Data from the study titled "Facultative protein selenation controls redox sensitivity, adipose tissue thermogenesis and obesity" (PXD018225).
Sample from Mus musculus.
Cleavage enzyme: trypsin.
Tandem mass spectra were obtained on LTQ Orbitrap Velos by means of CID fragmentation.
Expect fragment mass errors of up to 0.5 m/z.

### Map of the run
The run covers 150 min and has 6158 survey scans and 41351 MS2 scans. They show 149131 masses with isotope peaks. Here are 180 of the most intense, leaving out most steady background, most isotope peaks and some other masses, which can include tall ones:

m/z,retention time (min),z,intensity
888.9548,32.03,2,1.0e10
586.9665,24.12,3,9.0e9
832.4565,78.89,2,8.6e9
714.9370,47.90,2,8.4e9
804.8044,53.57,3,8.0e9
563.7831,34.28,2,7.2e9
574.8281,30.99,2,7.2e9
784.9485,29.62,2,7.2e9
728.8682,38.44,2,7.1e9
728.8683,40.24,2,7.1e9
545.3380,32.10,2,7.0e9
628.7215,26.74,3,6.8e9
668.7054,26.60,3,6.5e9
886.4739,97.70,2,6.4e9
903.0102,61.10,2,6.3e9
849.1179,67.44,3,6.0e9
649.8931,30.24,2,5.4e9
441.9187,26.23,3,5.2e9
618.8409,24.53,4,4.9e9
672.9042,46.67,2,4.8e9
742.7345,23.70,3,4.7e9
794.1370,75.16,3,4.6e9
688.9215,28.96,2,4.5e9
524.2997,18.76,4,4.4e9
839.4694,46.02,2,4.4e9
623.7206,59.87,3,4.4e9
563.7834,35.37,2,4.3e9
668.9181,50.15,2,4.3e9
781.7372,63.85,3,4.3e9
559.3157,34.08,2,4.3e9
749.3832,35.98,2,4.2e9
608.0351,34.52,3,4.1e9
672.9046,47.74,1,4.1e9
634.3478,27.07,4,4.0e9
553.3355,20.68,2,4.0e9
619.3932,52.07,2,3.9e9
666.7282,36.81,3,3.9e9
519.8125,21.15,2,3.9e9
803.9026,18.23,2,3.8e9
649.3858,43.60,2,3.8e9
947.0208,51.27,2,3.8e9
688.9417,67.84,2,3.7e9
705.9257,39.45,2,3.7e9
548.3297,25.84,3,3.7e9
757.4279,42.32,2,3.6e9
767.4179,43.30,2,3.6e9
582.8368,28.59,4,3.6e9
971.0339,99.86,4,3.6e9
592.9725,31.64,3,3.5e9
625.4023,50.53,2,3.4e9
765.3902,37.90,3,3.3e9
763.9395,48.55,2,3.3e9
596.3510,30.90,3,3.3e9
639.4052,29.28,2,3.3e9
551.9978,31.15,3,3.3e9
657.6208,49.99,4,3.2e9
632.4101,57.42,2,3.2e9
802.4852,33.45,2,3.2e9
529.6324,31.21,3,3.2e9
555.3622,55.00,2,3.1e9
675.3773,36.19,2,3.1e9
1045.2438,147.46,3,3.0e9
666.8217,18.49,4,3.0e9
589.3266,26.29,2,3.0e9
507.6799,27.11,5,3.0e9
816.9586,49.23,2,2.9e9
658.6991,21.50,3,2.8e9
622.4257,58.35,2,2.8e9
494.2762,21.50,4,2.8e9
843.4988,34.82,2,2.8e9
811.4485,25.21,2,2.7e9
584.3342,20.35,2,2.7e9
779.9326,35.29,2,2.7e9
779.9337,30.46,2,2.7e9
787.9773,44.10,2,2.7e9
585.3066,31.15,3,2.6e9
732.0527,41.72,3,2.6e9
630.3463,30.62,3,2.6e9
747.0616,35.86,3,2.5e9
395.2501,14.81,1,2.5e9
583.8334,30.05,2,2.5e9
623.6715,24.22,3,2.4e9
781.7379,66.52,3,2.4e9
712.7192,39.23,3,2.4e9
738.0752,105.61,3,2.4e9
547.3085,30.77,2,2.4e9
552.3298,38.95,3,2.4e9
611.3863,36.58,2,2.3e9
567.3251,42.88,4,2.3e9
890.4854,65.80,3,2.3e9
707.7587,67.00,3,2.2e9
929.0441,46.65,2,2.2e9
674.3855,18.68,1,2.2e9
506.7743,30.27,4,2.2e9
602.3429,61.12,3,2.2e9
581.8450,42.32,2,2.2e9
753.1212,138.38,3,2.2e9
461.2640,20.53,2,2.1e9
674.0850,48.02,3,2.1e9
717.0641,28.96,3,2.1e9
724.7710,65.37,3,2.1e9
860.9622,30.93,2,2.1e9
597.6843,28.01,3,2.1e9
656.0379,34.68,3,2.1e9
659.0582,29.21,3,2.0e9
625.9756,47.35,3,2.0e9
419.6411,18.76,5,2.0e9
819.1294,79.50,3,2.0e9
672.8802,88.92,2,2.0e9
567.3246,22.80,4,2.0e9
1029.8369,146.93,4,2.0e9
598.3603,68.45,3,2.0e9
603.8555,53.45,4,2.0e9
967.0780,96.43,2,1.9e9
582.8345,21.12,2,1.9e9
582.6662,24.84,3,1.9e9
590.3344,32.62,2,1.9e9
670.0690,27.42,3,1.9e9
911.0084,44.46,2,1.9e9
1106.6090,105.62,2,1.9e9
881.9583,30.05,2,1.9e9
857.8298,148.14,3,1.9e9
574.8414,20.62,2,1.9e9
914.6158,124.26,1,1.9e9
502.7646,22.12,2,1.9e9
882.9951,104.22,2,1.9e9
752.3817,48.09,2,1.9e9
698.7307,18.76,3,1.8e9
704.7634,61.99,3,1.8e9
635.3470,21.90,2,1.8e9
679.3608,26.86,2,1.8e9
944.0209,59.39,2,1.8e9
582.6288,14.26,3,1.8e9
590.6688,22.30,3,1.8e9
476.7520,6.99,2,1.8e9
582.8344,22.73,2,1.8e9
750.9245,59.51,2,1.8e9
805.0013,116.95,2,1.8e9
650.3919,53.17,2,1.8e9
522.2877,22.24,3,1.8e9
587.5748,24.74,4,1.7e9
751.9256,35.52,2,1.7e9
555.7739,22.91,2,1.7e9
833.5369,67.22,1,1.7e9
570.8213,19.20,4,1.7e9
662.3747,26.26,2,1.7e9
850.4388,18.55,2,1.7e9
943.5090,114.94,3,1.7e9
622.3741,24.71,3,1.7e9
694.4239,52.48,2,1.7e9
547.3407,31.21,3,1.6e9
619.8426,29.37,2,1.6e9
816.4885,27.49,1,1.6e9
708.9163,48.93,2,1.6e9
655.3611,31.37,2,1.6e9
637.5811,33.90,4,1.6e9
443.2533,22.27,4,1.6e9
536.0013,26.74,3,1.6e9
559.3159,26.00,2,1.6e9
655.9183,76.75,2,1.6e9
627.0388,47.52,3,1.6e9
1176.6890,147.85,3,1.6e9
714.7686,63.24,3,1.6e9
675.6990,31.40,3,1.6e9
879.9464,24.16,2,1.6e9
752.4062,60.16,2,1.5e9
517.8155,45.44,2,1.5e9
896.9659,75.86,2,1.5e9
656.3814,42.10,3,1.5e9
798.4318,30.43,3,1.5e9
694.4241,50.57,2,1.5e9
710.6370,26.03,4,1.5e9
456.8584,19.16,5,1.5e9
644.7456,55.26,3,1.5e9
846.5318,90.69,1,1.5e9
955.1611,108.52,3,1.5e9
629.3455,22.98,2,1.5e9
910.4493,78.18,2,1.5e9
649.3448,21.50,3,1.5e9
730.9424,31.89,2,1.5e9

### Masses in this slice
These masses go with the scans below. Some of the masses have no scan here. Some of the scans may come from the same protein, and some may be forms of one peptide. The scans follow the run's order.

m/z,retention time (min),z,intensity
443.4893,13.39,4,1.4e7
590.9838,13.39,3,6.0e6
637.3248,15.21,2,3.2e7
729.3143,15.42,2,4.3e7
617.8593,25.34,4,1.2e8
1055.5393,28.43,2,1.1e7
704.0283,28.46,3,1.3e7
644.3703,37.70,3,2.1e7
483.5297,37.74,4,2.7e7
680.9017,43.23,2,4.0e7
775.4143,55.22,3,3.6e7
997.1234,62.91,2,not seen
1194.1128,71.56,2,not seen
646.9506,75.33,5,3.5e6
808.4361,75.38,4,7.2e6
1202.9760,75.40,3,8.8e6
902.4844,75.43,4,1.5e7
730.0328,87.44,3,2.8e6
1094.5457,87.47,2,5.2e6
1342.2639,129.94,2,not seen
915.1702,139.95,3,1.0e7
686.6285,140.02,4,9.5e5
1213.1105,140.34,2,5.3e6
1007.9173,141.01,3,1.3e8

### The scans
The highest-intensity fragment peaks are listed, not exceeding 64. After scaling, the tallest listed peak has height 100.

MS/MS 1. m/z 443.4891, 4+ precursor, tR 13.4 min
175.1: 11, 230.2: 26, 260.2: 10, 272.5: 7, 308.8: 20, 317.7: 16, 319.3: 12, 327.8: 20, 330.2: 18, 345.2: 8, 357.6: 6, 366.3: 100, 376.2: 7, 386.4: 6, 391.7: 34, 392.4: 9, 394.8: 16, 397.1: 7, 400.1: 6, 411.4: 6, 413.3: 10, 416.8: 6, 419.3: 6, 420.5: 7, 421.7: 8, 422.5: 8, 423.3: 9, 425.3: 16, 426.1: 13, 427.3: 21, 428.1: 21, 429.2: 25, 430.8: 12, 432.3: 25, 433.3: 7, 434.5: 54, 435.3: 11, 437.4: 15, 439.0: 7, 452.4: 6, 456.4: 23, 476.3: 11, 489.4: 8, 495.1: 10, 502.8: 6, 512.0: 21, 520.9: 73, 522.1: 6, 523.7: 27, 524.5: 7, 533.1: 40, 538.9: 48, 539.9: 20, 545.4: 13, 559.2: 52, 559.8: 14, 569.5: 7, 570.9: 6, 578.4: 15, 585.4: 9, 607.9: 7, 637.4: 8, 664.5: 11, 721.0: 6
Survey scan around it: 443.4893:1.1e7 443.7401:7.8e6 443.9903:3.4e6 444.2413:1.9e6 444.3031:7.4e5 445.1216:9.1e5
Annotation:
| m/z | ion |
|---|---|
| 175.1 | y1 +R |
| 327.8 | y5(2+) |
| 391.7 | y7(2+) +GA |
| 456.4 | y8(2+) +E |
| 520.9 | y9(2+) +E |
| 578.4 | y10(2+) +D |
| 345.2 | b1 +[TMT6plex]-D |
| 308.8 | b3(2+) +RD |
| 366.3 | b4(2+) +D |
| 430.8 | b5(2+) +E |
| 523.7 | b7(2+) +EG |
| 559.2 | b8(2+) +A |
| 607.9 | b9(2+) +P |
| 664.5 | b10(2+) +L |
| 721.0 | b11(2+) +L |
| 533.1 | b12(3+) +R |
| 427.3 | y3-NH3 |
| 637.4 | y5-NH3 |
Rank 1: [TMT6plex]-DRDDEEGAPLLRR (confidence 0.99)

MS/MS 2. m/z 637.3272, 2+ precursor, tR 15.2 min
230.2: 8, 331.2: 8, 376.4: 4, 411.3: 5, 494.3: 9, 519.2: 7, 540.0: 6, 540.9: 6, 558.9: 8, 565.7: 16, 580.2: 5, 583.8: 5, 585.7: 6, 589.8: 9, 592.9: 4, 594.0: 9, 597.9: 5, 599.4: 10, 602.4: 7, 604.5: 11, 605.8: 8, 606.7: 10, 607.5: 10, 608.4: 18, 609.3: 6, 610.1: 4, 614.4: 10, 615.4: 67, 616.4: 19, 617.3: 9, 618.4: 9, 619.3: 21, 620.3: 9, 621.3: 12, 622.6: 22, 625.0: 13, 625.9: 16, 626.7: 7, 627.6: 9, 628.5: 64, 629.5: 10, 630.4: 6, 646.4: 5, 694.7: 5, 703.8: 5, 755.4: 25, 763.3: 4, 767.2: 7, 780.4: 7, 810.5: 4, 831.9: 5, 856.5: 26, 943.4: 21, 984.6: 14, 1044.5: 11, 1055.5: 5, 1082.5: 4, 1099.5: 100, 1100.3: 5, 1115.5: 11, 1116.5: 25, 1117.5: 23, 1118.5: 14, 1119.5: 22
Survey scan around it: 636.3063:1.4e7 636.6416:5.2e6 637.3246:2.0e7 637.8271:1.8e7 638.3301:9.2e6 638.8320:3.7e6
Annotation:
| m/z | ion |
|---|---|
| 519.2 | y4 |
| 780.4 | y6 +NF |
| 943.4 | y7 +Y |
| 331.2 | b1 +[TMT6plex]-T |
| 494.3 | b2 +Y |
| 608.4 | b3 +N |
| 755.4 | b4 +F |
| 856.5 | b5 +T |
| 984.6 | b6 +Q |
| 1099.5 | b7 +D |
| 763.3 | y6-NH3 |
| 1082.5 | b7-NH3 |
| 628.5 | p-H2O(2+) |
| 609.3 | b3 isotope |
| 1100.3 | b7 isotope |
Rank 1: [TMT6plex]-TYNFTQDR (confidence 0.99)

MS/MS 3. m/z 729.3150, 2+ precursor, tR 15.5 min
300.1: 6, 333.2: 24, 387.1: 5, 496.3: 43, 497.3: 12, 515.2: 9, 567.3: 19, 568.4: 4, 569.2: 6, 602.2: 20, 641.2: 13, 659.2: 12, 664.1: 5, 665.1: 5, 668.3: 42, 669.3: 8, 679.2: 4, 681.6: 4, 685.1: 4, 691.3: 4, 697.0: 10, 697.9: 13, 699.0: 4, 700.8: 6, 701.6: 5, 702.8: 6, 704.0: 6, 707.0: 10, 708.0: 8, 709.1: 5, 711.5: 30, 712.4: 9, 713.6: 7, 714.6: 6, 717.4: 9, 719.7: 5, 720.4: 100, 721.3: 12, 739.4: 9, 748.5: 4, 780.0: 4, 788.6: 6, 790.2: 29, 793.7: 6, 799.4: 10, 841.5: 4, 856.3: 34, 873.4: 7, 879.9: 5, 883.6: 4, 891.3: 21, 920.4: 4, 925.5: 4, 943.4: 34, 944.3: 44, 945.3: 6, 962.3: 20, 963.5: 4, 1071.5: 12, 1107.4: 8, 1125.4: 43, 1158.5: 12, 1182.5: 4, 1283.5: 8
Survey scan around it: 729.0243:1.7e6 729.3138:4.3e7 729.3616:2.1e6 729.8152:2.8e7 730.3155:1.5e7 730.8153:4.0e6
Annotation:
| m/z | ion |
|---|---|
| 333.2 | y3 +GTR |
| 496.3 | y4 +Y |
| 567.3 | y5 +A |
| 668.3 | y6 +T |
| 943.4 | y9 +AGM[Oxidation] |
| 1071.5 | y10 +Q |
| 1158.5 | y11 +S |
| 300.1 | b2 +C[Nethylmaleimide]A |
| 387.1 | b3 +S |
| 515.2 | b4 +Q |
| 790.2 | b7 +AGM[Oxidation] |
| 891.3 | b8 +T |
| 962.3 | b9 +A |
| 1125.4 | b10 +Y |
| 1182.5 | b11 +G |
| 1283.5 | b12 +T |
| 925.5 | y9-H2O |
| 569.2 | b5-NH3 |
| 873.4 | b8-H2O |
| 944.3 | b9-H2O |
| 1107.4 | b10-H2O |
| 720.4 | p-H2O(2+) |
| 497.3 | y4 isotope |
| 568.4 | y5 isotope |
| 669.3 | y6 isotope |
| 963.5 | b9 isotope |
Rank 1: C[Nethylmaleimide]ASQAGM[Oxidation]TAYGTR (confidence 0.99)

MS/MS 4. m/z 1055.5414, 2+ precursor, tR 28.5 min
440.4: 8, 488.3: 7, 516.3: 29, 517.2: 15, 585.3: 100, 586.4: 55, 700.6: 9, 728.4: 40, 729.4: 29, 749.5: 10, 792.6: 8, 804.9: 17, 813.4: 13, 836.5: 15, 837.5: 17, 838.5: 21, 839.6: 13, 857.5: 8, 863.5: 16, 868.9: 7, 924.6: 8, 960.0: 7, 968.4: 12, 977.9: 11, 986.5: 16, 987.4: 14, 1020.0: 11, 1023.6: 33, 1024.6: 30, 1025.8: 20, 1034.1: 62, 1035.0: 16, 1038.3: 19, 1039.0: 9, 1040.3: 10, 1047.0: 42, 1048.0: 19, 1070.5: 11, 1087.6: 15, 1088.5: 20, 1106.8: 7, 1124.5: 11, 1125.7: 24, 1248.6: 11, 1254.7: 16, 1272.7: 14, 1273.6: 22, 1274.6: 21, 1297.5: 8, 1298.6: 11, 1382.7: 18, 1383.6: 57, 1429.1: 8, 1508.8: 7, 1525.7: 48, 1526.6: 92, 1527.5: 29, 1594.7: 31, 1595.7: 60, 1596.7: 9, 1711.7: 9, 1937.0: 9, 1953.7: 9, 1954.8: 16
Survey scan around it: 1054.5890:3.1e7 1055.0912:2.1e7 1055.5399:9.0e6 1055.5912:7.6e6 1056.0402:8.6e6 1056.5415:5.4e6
Annotation:
| m/z | ion |
|---|---|
| 585.3 | y7 |
| 813.4 | y9 +LN[Deamidated] |
| 1023.6 | y11 +PL |
| 1124.5 | y12 +T |
| 1382.7 | y14 +EE |
| 749.5 | y15(2+) +D |
| 1594.7 | y16 +P |
| 516.3 | b3 +[TMT6plex]-TGQ |
| 728.4 | b5 +PD |
| 857.5 | b6 +E |
| 986.5 | b7 +E |
| 1087.6 | b8 +T |
| 1297.5 | b10 +PL |
| 1525.7 | b12 +LN[Deamidated] |
| 440.4 | y5-NH3 |
| 968.4 | b7-H2O |
| 1070.5 | b8-NH3 |
| 1508.8 | b12-NH3 |
| 488.3 | a3 |
Rank 1: [TMT6plex]-TGQPDEETPLLN[Deamidated]GAGPGAR (confidence 0.99)

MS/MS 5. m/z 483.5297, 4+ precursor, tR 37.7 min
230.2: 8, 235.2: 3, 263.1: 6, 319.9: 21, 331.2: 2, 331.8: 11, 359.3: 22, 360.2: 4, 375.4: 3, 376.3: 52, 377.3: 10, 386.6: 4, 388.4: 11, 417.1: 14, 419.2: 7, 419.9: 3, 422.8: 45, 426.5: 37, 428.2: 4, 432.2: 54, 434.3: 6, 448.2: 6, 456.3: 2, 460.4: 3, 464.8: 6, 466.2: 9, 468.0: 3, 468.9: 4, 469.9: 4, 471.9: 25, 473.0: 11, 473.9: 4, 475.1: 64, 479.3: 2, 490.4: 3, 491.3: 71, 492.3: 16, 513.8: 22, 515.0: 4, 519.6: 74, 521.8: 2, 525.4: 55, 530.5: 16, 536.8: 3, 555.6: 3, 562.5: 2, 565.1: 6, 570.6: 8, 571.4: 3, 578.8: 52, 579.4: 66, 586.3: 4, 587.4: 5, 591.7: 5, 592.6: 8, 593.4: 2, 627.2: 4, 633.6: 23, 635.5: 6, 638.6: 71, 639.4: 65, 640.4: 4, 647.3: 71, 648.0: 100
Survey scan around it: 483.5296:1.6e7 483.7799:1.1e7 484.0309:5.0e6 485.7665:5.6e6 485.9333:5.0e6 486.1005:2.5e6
Annotation:
| m/z | ion |
|---|---|
| 376.3 | y1 +K[TMT6plex] |
| 491.3 | y2 +D |
| 638.6 | y3 +F |
| 319.9 | y3(2+) |
| 530.5 | y7(2+) |
| 525.4 | y11(3+) |
| 359.3 | b1 +[TMT6plex]-E |
| 331.8 | b3(2+) +FR |
| 647.3 | b9(2+) |
| 432.2 | b9(3+) |
| 519.6 | b11(3+) +FD |
| 388.4 | b4(2+) or y4(2+) |
| 578.8 | y8(2+) or b8(2+) |
| 360.2 | b1 isotope |
| 377.3 | y1 isotope |
| 492.3 | y2 isotope |
Rank 1: [TMT6plex]-EFRLPIGNHFDK[TMT6plex] (confidence 0.99)

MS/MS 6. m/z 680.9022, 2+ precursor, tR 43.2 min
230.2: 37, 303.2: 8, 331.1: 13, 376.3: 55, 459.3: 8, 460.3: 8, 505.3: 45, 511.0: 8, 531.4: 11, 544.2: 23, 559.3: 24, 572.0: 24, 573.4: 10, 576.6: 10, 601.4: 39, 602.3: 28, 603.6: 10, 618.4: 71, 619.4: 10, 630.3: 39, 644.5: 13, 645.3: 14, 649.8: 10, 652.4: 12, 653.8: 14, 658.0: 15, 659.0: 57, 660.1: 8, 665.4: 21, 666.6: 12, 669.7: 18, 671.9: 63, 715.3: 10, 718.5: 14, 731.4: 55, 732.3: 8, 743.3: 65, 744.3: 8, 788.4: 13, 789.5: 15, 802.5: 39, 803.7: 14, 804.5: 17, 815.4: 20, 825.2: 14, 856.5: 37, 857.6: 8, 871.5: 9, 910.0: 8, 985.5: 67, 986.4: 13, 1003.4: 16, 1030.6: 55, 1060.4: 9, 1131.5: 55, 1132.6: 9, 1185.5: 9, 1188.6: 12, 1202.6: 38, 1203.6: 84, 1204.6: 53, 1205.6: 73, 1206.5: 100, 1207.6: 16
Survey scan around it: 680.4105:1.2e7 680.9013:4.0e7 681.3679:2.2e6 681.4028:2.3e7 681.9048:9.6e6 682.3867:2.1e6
Annotation:
| m/z | ion |
|---|---|
| 376.3 | y1 +K[TMT6plex] |
| 505.3 | y2 +E |
| 618.4 | y3 +L |
| 731.4 | y4 +L |
| 802.5 | y5 +A |
| 1030.6 | y6 +C[Nethylmaleimide] |
| 331.1 | b1 +[TMT6plex]-T |
| 559.3 | b2 +C[Nethylmaleimide] |
| 630.3 | b3 +A |
| 743.3 | b4 +L |
| 856.5 | b5 +L |
| 985.5 | b6 +E |
| 601.4 | y3-NH3 |
| 303.2 | a1 |
| 531.4 | a2 |
| 671.9 | p-H2O(2+) |
| 619.4 | y3 isotope |
| 732.3 | y4 isotope |
| 744.3 | b4 isotope |
| 803.7 | y5 isotope |
| 857.6 | b5 isotope |
| 986.4 | b6 isotope |
Rank 1: [TMT6plex]-TC[Nethylmaleimide]ALLEK[TMT6plex] (confidence 0.99)

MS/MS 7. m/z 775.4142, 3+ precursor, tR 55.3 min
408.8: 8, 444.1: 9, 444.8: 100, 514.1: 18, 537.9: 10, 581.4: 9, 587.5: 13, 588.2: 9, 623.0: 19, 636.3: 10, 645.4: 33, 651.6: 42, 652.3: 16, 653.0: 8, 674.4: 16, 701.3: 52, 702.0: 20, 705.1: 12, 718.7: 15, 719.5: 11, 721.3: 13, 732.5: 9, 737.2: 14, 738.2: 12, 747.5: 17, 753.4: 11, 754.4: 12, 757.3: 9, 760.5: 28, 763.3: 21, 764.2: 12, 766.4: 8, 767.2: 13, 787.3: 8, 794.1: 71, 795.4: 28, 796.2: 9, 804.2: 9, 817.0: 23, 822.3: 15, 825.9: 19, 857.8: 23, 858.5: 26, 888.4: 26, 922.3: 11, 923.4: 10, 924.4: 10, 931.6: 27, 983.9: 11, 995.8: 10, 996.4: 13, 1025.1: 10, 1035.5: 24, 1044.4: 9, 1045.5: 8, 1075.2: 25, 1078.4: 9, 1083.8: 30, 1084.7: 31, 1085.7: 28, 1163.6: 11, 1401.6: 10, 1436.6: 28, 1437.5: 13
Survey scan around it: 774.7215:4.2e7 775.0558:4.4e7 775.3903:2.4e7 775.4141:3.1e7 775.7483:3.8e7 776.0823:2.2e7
Annotation:
| m/z | ion |
|---|---|
| 674.4 | y5 |
| 787.3 | y6 +L |
| 1035.5 | y8 +FT |
| 1163.6 | y9 +Q |
| 537.9 | b5(2+) |
| 581.4 | b6(2+) +S |
| 645.4 | b7(2+) +Q |
| 825.9 | b10(2+) +FTL |
| 636.3 | b7-H2O(2+) |
| 760.5 | b9-H2O(2+) |
| 817.0 | b10-H2O(2+) |
| 444.8 | y7(2+) or b4(2+) |
| 718.7 | y11(2+) or b8(2+) |
| 888.4 | y7 or b4 |
| 1436.6 | y11 or b8 |
Rank 1: [TMT6plex]-EK[TMT6plex]GDWSQFTLWQQGR (confidence 0.99)

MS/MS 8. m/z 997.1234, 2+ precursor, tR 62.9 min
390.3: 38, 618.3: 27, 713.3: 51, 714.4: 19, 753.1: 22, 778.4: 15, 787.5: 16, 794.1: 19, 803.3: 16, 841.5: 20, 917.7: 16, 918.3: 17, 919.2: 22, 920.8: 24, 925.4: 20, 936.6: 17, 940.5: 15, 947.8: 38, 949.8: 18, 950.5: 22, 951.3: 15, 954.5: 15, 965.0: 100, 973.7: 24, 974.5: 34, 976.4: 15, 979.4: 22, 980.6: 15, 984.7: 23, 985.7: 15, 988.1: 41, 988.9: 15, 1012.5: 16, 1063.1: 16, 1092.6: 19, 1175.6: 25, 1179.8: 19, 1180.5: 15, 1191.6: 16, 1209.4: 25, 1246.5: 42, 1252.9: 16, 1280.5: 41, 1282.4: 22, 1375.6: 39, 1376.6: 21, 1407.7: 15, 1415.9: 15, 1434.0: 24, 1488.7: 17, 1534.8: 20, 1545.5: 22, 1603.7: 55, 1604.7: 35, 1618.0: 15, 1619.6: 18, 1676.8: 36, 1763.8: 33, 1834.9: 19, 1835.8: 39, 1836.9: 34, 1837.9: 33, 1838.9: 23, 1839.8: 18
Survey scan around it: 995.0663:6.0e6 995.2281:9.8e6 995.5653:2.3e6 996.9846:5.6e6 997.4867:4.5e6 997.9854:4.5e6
Annotation:
| m/z | ion |
|---|---|
| 949.8 | y6 |
| 1676.8 | y10 |
| 803.3 | b3 +[TMT6plex]-SK[TMT6plex]E |
| 1191.6 | b6 +QLF |
| 1434.0 | b8 +LE |
| 753.1 | b9(2+) +A |
| 1618.0 | b10 +L |
| 1415.9 | b8-H2O |
| 988.1 | p-H2O(2+) |
Rank 1: [TMT6plex]-SK[TMT6plex]EQLFLEALK[TMT6plex] (confidence 0.90)

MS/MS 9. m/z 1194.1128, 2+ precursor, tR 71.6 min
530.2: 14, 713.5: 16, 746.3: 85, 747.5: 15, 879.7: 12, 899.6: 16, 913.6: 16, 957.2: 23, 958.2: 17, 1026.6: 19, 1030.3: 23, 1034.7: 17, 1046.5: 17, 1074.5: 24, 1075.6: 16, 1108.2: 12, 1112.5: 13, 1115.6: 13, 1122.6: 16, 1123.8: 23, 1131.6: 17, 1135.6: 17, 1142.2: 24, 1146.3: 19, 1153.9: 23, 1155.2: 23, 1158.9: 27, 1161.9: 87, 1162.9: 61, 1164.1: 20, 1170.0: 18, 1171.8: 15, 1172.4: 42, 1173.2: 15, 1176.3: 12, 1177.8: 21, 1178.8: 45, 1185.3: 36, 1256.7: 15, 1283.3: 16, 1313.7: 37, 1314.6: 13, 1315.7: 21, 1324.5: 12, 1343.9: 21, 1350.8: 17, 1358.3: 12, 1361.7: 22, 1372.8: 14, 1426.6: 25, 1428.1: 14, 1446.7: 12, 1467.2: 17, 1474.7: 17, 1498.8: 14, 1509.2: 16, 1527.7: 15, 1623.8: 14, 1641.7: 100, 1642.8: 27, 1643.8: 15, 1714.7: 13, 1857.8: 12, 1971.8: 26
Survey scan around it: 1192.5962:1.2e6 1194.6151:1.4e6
Annotation:
| m/z | ion |
|---|---|
| 713.5 | y6 |
| 913.6 | y8 +TV |
| 1026.6 | y9 +I |
| 1256.7 | y11 +TE |
| 1313.7 | y12 +G |
| 1426.6 | y13 +L |
| 1527.7 | y14 +T |
| 1641.7 | y15 +N |
| 1857.8 | y17 +TD |
| 1971.8 | y18 +N |
| 530.2 | b2 +[TMT6plex]-WN |
| 746.3 | b4 +TD |
| 1074.5 | b7 +NTL |
| 1131.6 | b8 +G |
| 1361.7 | b10 +TE |
| 1474.7 | b11 +I |
| 1623.8 | y15-H2O |
| 1046.5 | a7 |
| 1185.3 | p-H2O(2+) |
| 747.5 | b4 isotope |
| 1075.6 | b7 isotope |
| 1314.6 | y12 isotope |
| 1642.8 | y15 isotope |
Rank 1: [TMT6plex]-WNTDNTLGTEITVED[Dehydrated]QLAR (confidence 0.50) / [TMT6plex]-WNTDNTLGTEITVE[Dehydrated]DQLAR (confidence 0.30) / [TMT6plex]-WNTDNTLGTEIT[Dehydrated]VEDQLAR (confidence 0.05)
Localization is not certain.

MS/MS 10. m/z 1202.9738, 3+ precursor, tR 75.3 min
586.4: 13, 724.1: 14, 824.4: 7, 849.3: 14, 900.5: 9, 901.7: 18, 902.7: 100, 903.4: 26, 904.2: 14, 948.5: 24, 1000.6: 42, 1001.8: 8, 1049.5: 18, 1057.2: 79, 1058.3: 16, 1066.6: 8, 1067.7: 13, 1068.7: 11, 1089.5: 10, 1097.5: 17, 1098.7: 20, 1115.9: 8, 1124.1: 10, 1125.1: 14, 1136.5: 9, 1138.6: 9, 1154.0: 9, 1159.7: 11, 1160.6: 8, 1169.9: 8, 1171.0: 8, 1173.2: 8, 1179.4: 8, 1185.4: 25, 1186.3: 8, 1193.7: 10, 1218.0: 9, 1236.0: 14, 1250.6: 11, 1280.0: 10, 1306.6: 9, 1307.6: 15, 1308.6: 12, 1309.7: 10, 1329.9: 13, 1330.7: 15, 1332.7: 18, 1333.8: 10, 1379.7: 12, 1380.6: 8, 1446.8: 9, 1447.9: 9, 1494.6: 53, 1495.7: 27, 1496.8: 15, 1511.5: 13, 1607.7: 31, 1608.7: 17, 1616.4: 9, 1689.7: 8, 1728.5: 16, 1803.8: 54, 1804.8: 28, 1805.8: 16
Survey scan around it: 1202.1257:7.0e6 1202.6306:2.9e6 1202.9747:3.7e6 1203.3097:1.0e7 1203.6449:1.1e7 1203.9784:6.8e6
Annotation:
| m/z | ion |
|---|---|
| 586.4 | y3 +PLK[TMT6plex] |
| 1332.7 | y7 |
| 1446.8 | y8 +N |
| 724.1 | y8(2+) |
| 1000.6 | y13(2+) |
| 1057.2 | y14(2+) +L |
| 1179.4 | y16(2+) +ED |
| 1236.0 | y17(2+) +N |
| 824.4 | y17(3+) |
| 1280.0 | y18(2+) +S |
| 1330.7 | y19(2+) +T |
| 1097.5 | y24(3+) |
| 849.3 | b5 |
| 948.5 | b6 +V |
| 1049.5 | b7 +T |
| 1136.5 | b8 +S |
| 1250.6 | b9 +N |
| 1494.6 | b11 +ED |
| 1607.7 | b12 +L |
| 1511.5 | b22(2+) |
| 1616.4 | b24(2+) +PL |
| 1169.9 | y16-H2O(2+) |
| 1171.0 | y16-NH3(2+) |
| 902.7 | b14(2+) or y11(2+) |
| 1379.7 | y20(2+) or b10 |
| 1803.8 | b14 or y11 |
| 1333.8 | y7 isotope |
| 1447.9 | y8 isotope |
| 1495.7 | b11 isotope |
| 1608.7 | b12 isotope |
Rank 1: [TMT6plex]-SQFEQVTSNEDLPVPMENPYK[TMT6plex]EPLK[TMT6plex] (confidence 0.99)

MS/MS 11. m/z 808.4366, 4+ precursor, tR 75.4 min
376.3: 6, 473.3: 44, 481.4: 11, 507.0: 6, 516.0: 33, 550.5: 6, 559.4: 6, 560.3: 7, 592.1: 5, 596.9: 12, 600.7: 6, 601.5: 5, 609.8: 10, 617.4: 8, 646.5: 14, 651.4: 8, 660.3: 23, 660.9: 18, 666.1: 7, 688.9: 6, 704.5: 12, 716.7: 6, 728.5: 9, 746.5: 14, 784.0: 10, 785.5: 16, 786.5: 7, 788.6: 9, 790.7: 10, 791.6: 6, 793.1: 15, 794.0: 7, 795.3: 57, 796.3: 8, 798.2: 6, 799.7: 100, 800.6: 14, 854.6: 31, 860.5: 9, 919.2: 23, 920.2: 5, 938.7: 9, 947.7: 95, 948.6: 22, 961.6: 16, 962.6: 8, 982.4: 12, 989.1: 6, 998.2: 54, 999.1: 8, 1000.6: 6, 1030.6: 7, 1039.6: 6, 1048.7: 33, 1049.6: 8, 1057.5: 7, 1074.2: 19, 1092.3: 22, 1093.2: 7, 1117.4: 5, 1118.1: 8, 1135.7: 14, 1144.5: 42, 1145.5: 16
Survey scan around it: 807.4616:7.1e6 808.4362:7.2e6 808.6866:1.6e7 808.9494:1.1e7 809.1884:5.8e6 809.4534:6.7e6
Annotation:
| m/z | ion |
|---|---|
| 376.3 | y1 +K[TMT6plex] |
| 596.9 | y7(2+) |
| 646.5 | y8(2+) +V |
| 854.6 | y12(2+) |
| 919.2 | y13(2+) +E |
| 947.7 | y14(2+) +G |
| 998.2 | y15(2+) +T |
| 1092.3 | y17(2+) +ST |
| 728.5 | y17(3+) |
| 704.5 | b4 |
| 860.5 | b6 +VG |
| 961.6 | b7 +T |
| 938.7 | y14-H2O(2+) |
| 1030.6 | b8-H2O |
| 746.5 | y4-NH3 or y10(2+) |
| 785.5 | b5-H2O or y19-H2O(3+) |
| 1048.7 | b8 or y16(2+) |
| 1135.7 | b9 or y18(2+) |
| 962.6 | b7 isotope |
Rank 1: [TMT6plex]-LIFTVGTSSTTGETDTVVWNEIHHK[TMT6plex] (confidence 0.99)

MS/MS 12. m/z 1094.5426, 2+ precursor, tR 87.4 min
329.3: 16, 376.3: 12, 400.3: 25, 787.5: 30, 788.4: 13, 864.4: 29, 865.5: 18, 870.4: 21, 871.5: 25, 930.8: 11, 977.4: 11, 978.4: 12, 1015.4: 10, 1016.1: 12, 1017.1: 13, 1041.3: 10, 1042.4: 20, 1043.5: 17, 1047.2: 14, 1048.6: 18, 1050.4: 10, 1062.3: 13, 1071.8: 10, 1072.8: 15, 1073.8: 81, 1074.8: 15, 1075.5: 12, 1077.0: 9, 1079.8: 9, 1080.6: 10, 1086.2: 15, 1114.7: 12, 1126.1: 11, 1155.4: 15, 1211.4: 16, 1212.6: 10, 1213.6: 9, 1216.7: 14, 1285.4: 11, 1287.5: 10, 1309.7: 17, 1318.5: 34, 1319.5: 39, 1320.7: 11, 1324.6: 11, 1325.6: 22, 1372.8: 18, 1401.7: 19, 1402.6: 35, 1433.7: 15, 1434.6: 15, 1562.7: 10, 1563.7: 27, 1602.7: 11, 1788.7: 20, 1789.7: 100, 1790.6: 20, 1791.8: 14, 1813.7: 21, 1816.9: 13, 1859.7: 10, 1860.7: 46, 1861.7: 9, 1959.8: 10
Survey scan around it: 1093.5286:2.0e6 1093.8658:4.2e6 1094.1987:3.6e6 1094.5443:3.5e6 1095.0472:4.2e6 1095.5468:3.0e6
Annotation:
| m/z | ion |
|---|---|
| 376.3 | y1 +K[TMT6plex] |
| 864.4 | y4 +C[Nethylmaleimide]ME |
| 977.4 | y5 +I |
| 1318.5 | y7 +C[Nethylmaleimide]I |
| 1433.7 | y8 +D |
| 1562.7 | y9 +E |
| 1788.7 | y11 +PE |
| 1859.7 | y12 +A |
| 329.3 | b1 +[TMT6plex]-V |
| 400.3 | b2 +A |
| 870.4 | b6 |
| 1211.4 | b8 +C[Nethylmaleimide]I |
| 1324.6 | b9 +I |
| 1080.6 | b7-H2O |
| 865.5 | y4 isotope |
| 1212.6 | b8 isotope |
| 1434.6 | y8 isotope |
Rank 1: [TMT6plex]-VAPEEDC[Nethylmaleimide]IIC[Nethylmaleimide]MEK[TMT6plex] (confidence 0.99)

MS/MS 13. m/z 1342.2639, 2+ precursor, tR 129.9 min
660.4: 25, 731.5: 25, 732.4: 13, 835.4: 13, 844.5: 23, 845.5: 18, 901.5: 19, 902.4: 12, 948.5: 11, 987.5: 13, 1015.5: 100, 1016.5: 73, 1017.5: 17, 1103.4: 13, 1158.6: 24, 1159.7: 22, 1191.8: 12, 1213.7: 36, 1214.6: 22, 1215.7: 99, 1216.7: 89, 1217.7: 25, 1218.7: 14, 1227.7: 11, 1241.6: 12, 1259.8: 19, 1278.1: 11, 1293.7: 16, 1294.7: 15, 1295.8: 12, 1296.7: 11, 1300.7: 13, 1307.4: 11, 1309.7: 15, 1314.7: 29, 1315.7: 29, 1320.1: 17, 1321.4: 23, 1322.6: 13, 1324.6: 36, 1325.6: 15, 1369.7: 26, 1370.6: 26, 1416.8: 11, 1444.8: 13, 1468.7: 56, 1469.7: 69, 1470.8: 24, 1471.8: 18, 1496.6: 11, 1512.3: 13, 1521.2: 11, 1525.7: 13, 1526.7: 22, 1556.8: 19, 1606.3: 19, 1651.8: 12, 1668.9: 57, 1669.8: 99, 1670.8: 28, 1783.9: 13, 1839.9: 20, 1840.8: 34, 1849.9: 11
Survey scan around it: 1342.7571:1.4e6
Annotation:
| m/z | ion |
|---|---|
| 835.4 | y5 |
| 948.5 | y6 +L |
| 1158.6 | y8 +PL |
| 1215.7 | y9 +G |
| 1314.7 | y10 +V |
| 1668.9 | y13 +PQE |
| 1839.9 | y15 +GN |
| 660.4 | b4 |
| 731.5 | b5 +A |
| 844.5 | b6 +L |
| 901.5 | b7 +G |
| 1015.5 | b8 +N |
| 1369.7 | b11 +PQE |
| 1468.7 | b12 +V |
| 1525.7 | b13 +G |
| 987.5 | a8 |
| 732.4 | b5 isotope |
| 902.4 | b7 isotope |
| 1016.5 | b8 isotope |
| 1216.7 | y9 isotope |
| 1315.7 | y10 isotope |
| 1370.6 | b11 isotope |
Rank 1: [TMT6plex]-MLGEALGNPQEVGPLLNTMIK[TMT6plex] (confidence 0.90)

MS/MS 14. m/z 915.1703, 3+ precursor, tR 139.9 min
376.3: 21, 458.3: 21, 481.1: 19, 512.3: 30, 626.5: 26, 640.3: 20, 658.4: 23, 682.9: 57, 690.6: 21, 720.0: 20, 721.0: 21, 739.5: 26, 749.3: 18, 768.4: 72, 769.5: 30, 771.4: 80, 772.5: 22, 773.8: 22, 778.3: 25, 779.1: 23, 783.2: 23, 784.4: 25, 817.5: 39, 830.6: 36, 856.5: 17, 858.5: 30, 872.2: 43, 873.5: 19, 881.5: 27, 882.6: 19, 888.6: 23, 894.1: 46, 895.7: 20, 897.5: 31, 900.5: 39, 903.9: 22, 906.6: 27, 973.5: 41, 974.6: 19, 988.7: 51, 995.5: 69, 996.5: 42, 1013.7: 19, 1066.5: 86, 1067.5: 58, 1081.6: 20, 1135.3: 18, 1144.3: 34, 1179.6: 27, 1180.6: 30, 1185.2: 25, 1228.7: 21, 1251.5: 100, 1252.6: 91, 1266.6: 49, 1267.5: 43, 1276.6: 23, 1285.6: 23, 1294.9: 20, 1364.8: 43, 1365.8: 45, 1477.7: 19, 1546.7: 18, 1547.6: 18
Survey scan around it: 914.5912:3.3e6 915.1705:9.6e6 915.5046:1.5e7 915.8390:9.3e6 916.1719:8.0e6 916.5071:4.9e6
Annotation:
| m/z | ion |
|---|---|
| 512.3 | y4 |
| 640.3 | y5 +Q |
| 768.4 | y6 +Q |
| 881.5 | y7 +I |
| 995.5 | y8 +N |
| 1066.5 | y9 +A |
| 1179.6 | y10 +L |
| 1266.6 | y11 +S |
| 690.6 | y12(2+) +L |
| 458.3 | b2 +[TMT6plex]-LD |
| 658.4 | b4 +SL |
| 771.4 | b5 +L |
| 858.5 | b6 +S |
| 973.5 | b7 +D |
| 1251.5 | b9 +YD |
| 626.5 | b9(2+) |
| 1364.8 | b10 +I |
| 1477.7 | b11 +L |
| 739.5 | b11(2+) |
| 783.2 | b12(2+) +S |
| 988.7 | b16(2+) |
| 1185.2 | b19(2+) +QQH |
| 1228.7 | b20(2+) +S |
| 1285.6 | b21(2+) +I |
| 830.6 | b13-H2O(2+) |
| 1276.6 | b21-NH3(2+) or b21-H2O(2+) |
| 769.5 | y6 isotope |
| 772.5 | b5 isotope |
| 882.6 | y7 isotope |
| 974.6 | b7 isotope |
| 996.5 | y8 isotope |
| 1067.5 | y9 isotope |
| 1252.6 | b9 isotope |
| 1267.5 | y11 isotope |
| 1365.8 | b10 isotope |
Rank 1: [TMT6plex]-LDSLLSDYDILSLANIQQHSIR (confidence 0.99)

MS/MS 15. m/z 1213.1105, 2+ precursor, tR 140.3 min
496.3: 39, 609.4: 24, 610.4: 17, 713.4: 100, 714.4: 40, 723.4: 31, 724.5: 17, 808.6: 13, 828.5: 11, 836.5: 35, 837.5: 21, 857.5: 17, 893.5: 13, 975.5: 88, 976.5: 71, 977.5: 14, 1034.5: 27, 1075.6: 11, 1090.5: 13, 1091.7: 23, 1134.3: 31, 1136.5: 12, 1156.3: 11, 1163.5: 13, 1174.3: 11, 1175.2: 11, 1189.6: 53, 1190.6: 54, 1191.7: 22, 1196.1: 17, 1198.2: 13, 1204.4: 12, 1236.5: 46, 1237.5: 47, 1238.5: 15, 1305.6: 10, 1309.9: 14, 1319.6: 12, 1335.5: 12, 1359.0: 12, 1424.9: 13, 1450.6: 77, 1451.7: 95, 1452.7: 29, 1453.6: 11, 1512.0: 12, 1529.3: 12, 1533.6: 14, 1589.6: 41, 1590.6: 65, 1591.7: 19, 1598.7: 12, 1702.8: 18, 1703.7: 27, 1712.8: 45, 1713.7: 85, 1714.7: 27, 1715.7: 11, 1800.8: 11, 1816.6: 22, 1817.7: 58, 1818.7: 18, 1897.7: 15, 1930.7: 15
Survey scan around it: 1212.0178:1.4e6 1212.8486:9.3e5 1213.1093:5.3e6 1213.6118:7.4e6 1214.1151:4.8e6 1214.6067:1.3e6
Annotation:
| m/z | ion |
|---|---|
| 713.4 | y7 |
| 828.5 | y8 +D |
| 975.5 | y9 +F |
| 1090.5 | y10 +D |
| 1189.6 | y11 +V |
| 1589.6 | y14 +GC[Nethylmaleimide]D |
| 1702.8 | y15 +L |
| 496.3 | b2 +[TMT6plex]-EH |
| 609.4 | b3 +I |
| 723.4 | b4 +N |
| 836.5 | b5 +L |
| 893.5 | b6 +G |
| 1236.5 | b8 +C[Nethylmaleimide]D |
| 1335.5 | b9 +V |
| 1450.6 | b10 +D |
| 1712.8 | b12 +FD |
| 808.6 | a5 |
| 714.4 | y7 isotope |
| 724.5 | b4 isotope |
| 837.5 | b5 isotope |
Rank 1: [TMT6plex]-EHINLGC[Nethylmaleimide]DVDFDIAGPSIR (confidence 0.99)

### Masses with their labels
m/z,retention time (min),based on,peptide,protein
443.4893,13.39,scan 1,[TMT6plex]-DRDDEEGAPLLRR,Clcn7
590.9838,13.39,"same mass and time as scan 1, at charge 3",[TMT6plex]-DRDDEEGAPLLRR,Clcn7
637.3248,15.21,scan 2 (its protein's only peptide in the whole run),[TMT6plex]-TYNFTQDR,Mtrf1 (rests on one peptide)
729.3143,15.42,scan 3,C[Nethylmaleimide]ASQAGM[Oxidation]TAYGTR,Cnn3
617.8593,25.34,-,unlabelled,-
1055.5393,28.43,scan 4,[TMT6plex]-TGQPDEETPLLN[Deamidated]GAGPGAR,Clcn7
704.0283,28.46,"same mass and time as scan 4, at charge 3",[TMT6plex]-TGQPDEETPLLN[Deamidated]GAGPGAR,Clcn7
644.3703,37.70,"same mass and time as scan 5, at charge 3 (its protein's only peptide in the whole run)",[TMT6plex]-EFRLPIGNHFDK[TMT6plex],Ndufaf4 (rests on one peptide)
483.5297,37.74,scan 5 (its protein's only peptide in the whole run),[TMT6plex]-EFRLPIGNHFDK[TMT6plex],Ndufaf4 (rests on one peptide)
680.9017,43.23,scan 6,[TMT6plex]-TC[Nethylmaleimide]ALLEK[TMT6plex],Asph
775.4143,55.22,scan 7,[TMT6plex]-EK[TMT6plex]GDWSQFTLWQQGR,Asph
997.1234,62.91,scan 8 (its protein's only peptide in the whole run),[TMT6plex]-SK[TMT6plex]EQLFLEALK[TMT6plex],Fcgrt (rests on one peptide)
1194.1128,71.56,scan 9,[TMT6plex]-WNTDNTLGTEITVED[Dehydrated]QLAR (site uncertain),Vdac1
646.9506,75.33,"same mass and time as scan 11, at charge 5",[TMT6plex]-LIFTVGTSSTTGETDTVVWNEIHHK[TMT6plex],Dtx2
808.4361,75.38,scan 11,[TMT6plex]-LIFTVGTSSTTGETDTVVWNEIHHK[TMT6plex],Dtx2
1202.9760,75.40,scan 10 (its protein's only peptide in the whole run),[TMT6plex]-SQFEQVTSNEDLPVPMENPYK[TMT6plex]EPLK[TMT6plex],Mrps18c (rests on one peptide)
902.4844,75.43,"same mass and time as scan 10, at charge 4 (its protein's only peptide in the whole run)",[TMT6plex]-SQFEQVTSNEDLPVPMENPYK[TMT6plex]EPLK[TMT6plex],Mrps18c (rests on one peptide)
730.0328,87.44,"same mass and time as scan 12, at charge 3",[TMT6plex]-VAPEEDC[Nethylmaleimide]IIC[Nethylmaleimide]MEK[TMT6plex],Dtx2
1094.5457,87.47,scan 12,[TMT6plex]-VAPEEDC[Nethylmaleimide]IIC[Nethylmaleimide]MEK[TMT6plex],Dtx2
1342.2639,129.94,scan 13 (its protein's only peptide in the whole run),[TMT6plex]-MLGEALGNPQEVGPLLNTMIK[TMT6plex],Hif1an (rests on one peptide)
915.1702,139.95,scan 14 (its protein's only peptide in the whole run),[TMT6plex]-LDSLLSDYDILSLANIQQHSIR,Adam17 (rests on one peptide)
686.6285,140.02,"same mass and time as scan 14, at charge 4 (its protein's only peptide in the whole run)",[TMT6plex]-LDSLLSDYDILSLANIQQHSIR,Adam17 (rests on one peptide)
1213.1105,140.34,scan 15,[TMT6plex]-EHINLGC[Nethylmaleimide]DVDFDIAGPSIR,Vdac1
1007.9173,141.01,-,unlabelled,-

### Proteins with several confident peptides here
- Scans 1 and 4: 2 peptides of H(+)/Cl(-) exchange transporter 7 (Clcn7, O70496). These scans cover residues 14-45 of its 803 residues.
- Scans 6 and 7: 2 peptides of Aspartyl/asparaginyl beta-hydroxylase (Asph, Q8BSY0). These scans cover residues 604-618 and 630-636 of its 741 residues.
- Scans 9 and 15: 2 peptides of Non-selective voltage-gated ion channel VDAC1 (Vdac1, Q60932). These scans cover residues 88-106 and 134-152 of its 296 residues.
- Scans 11 and 12: 2 peptides of Probable E3 ubiquitin-protein ligase DTX2 (Dtx2, Q8R3P2). These scans cover residues 403-415 and 557-581 of its 619 residues.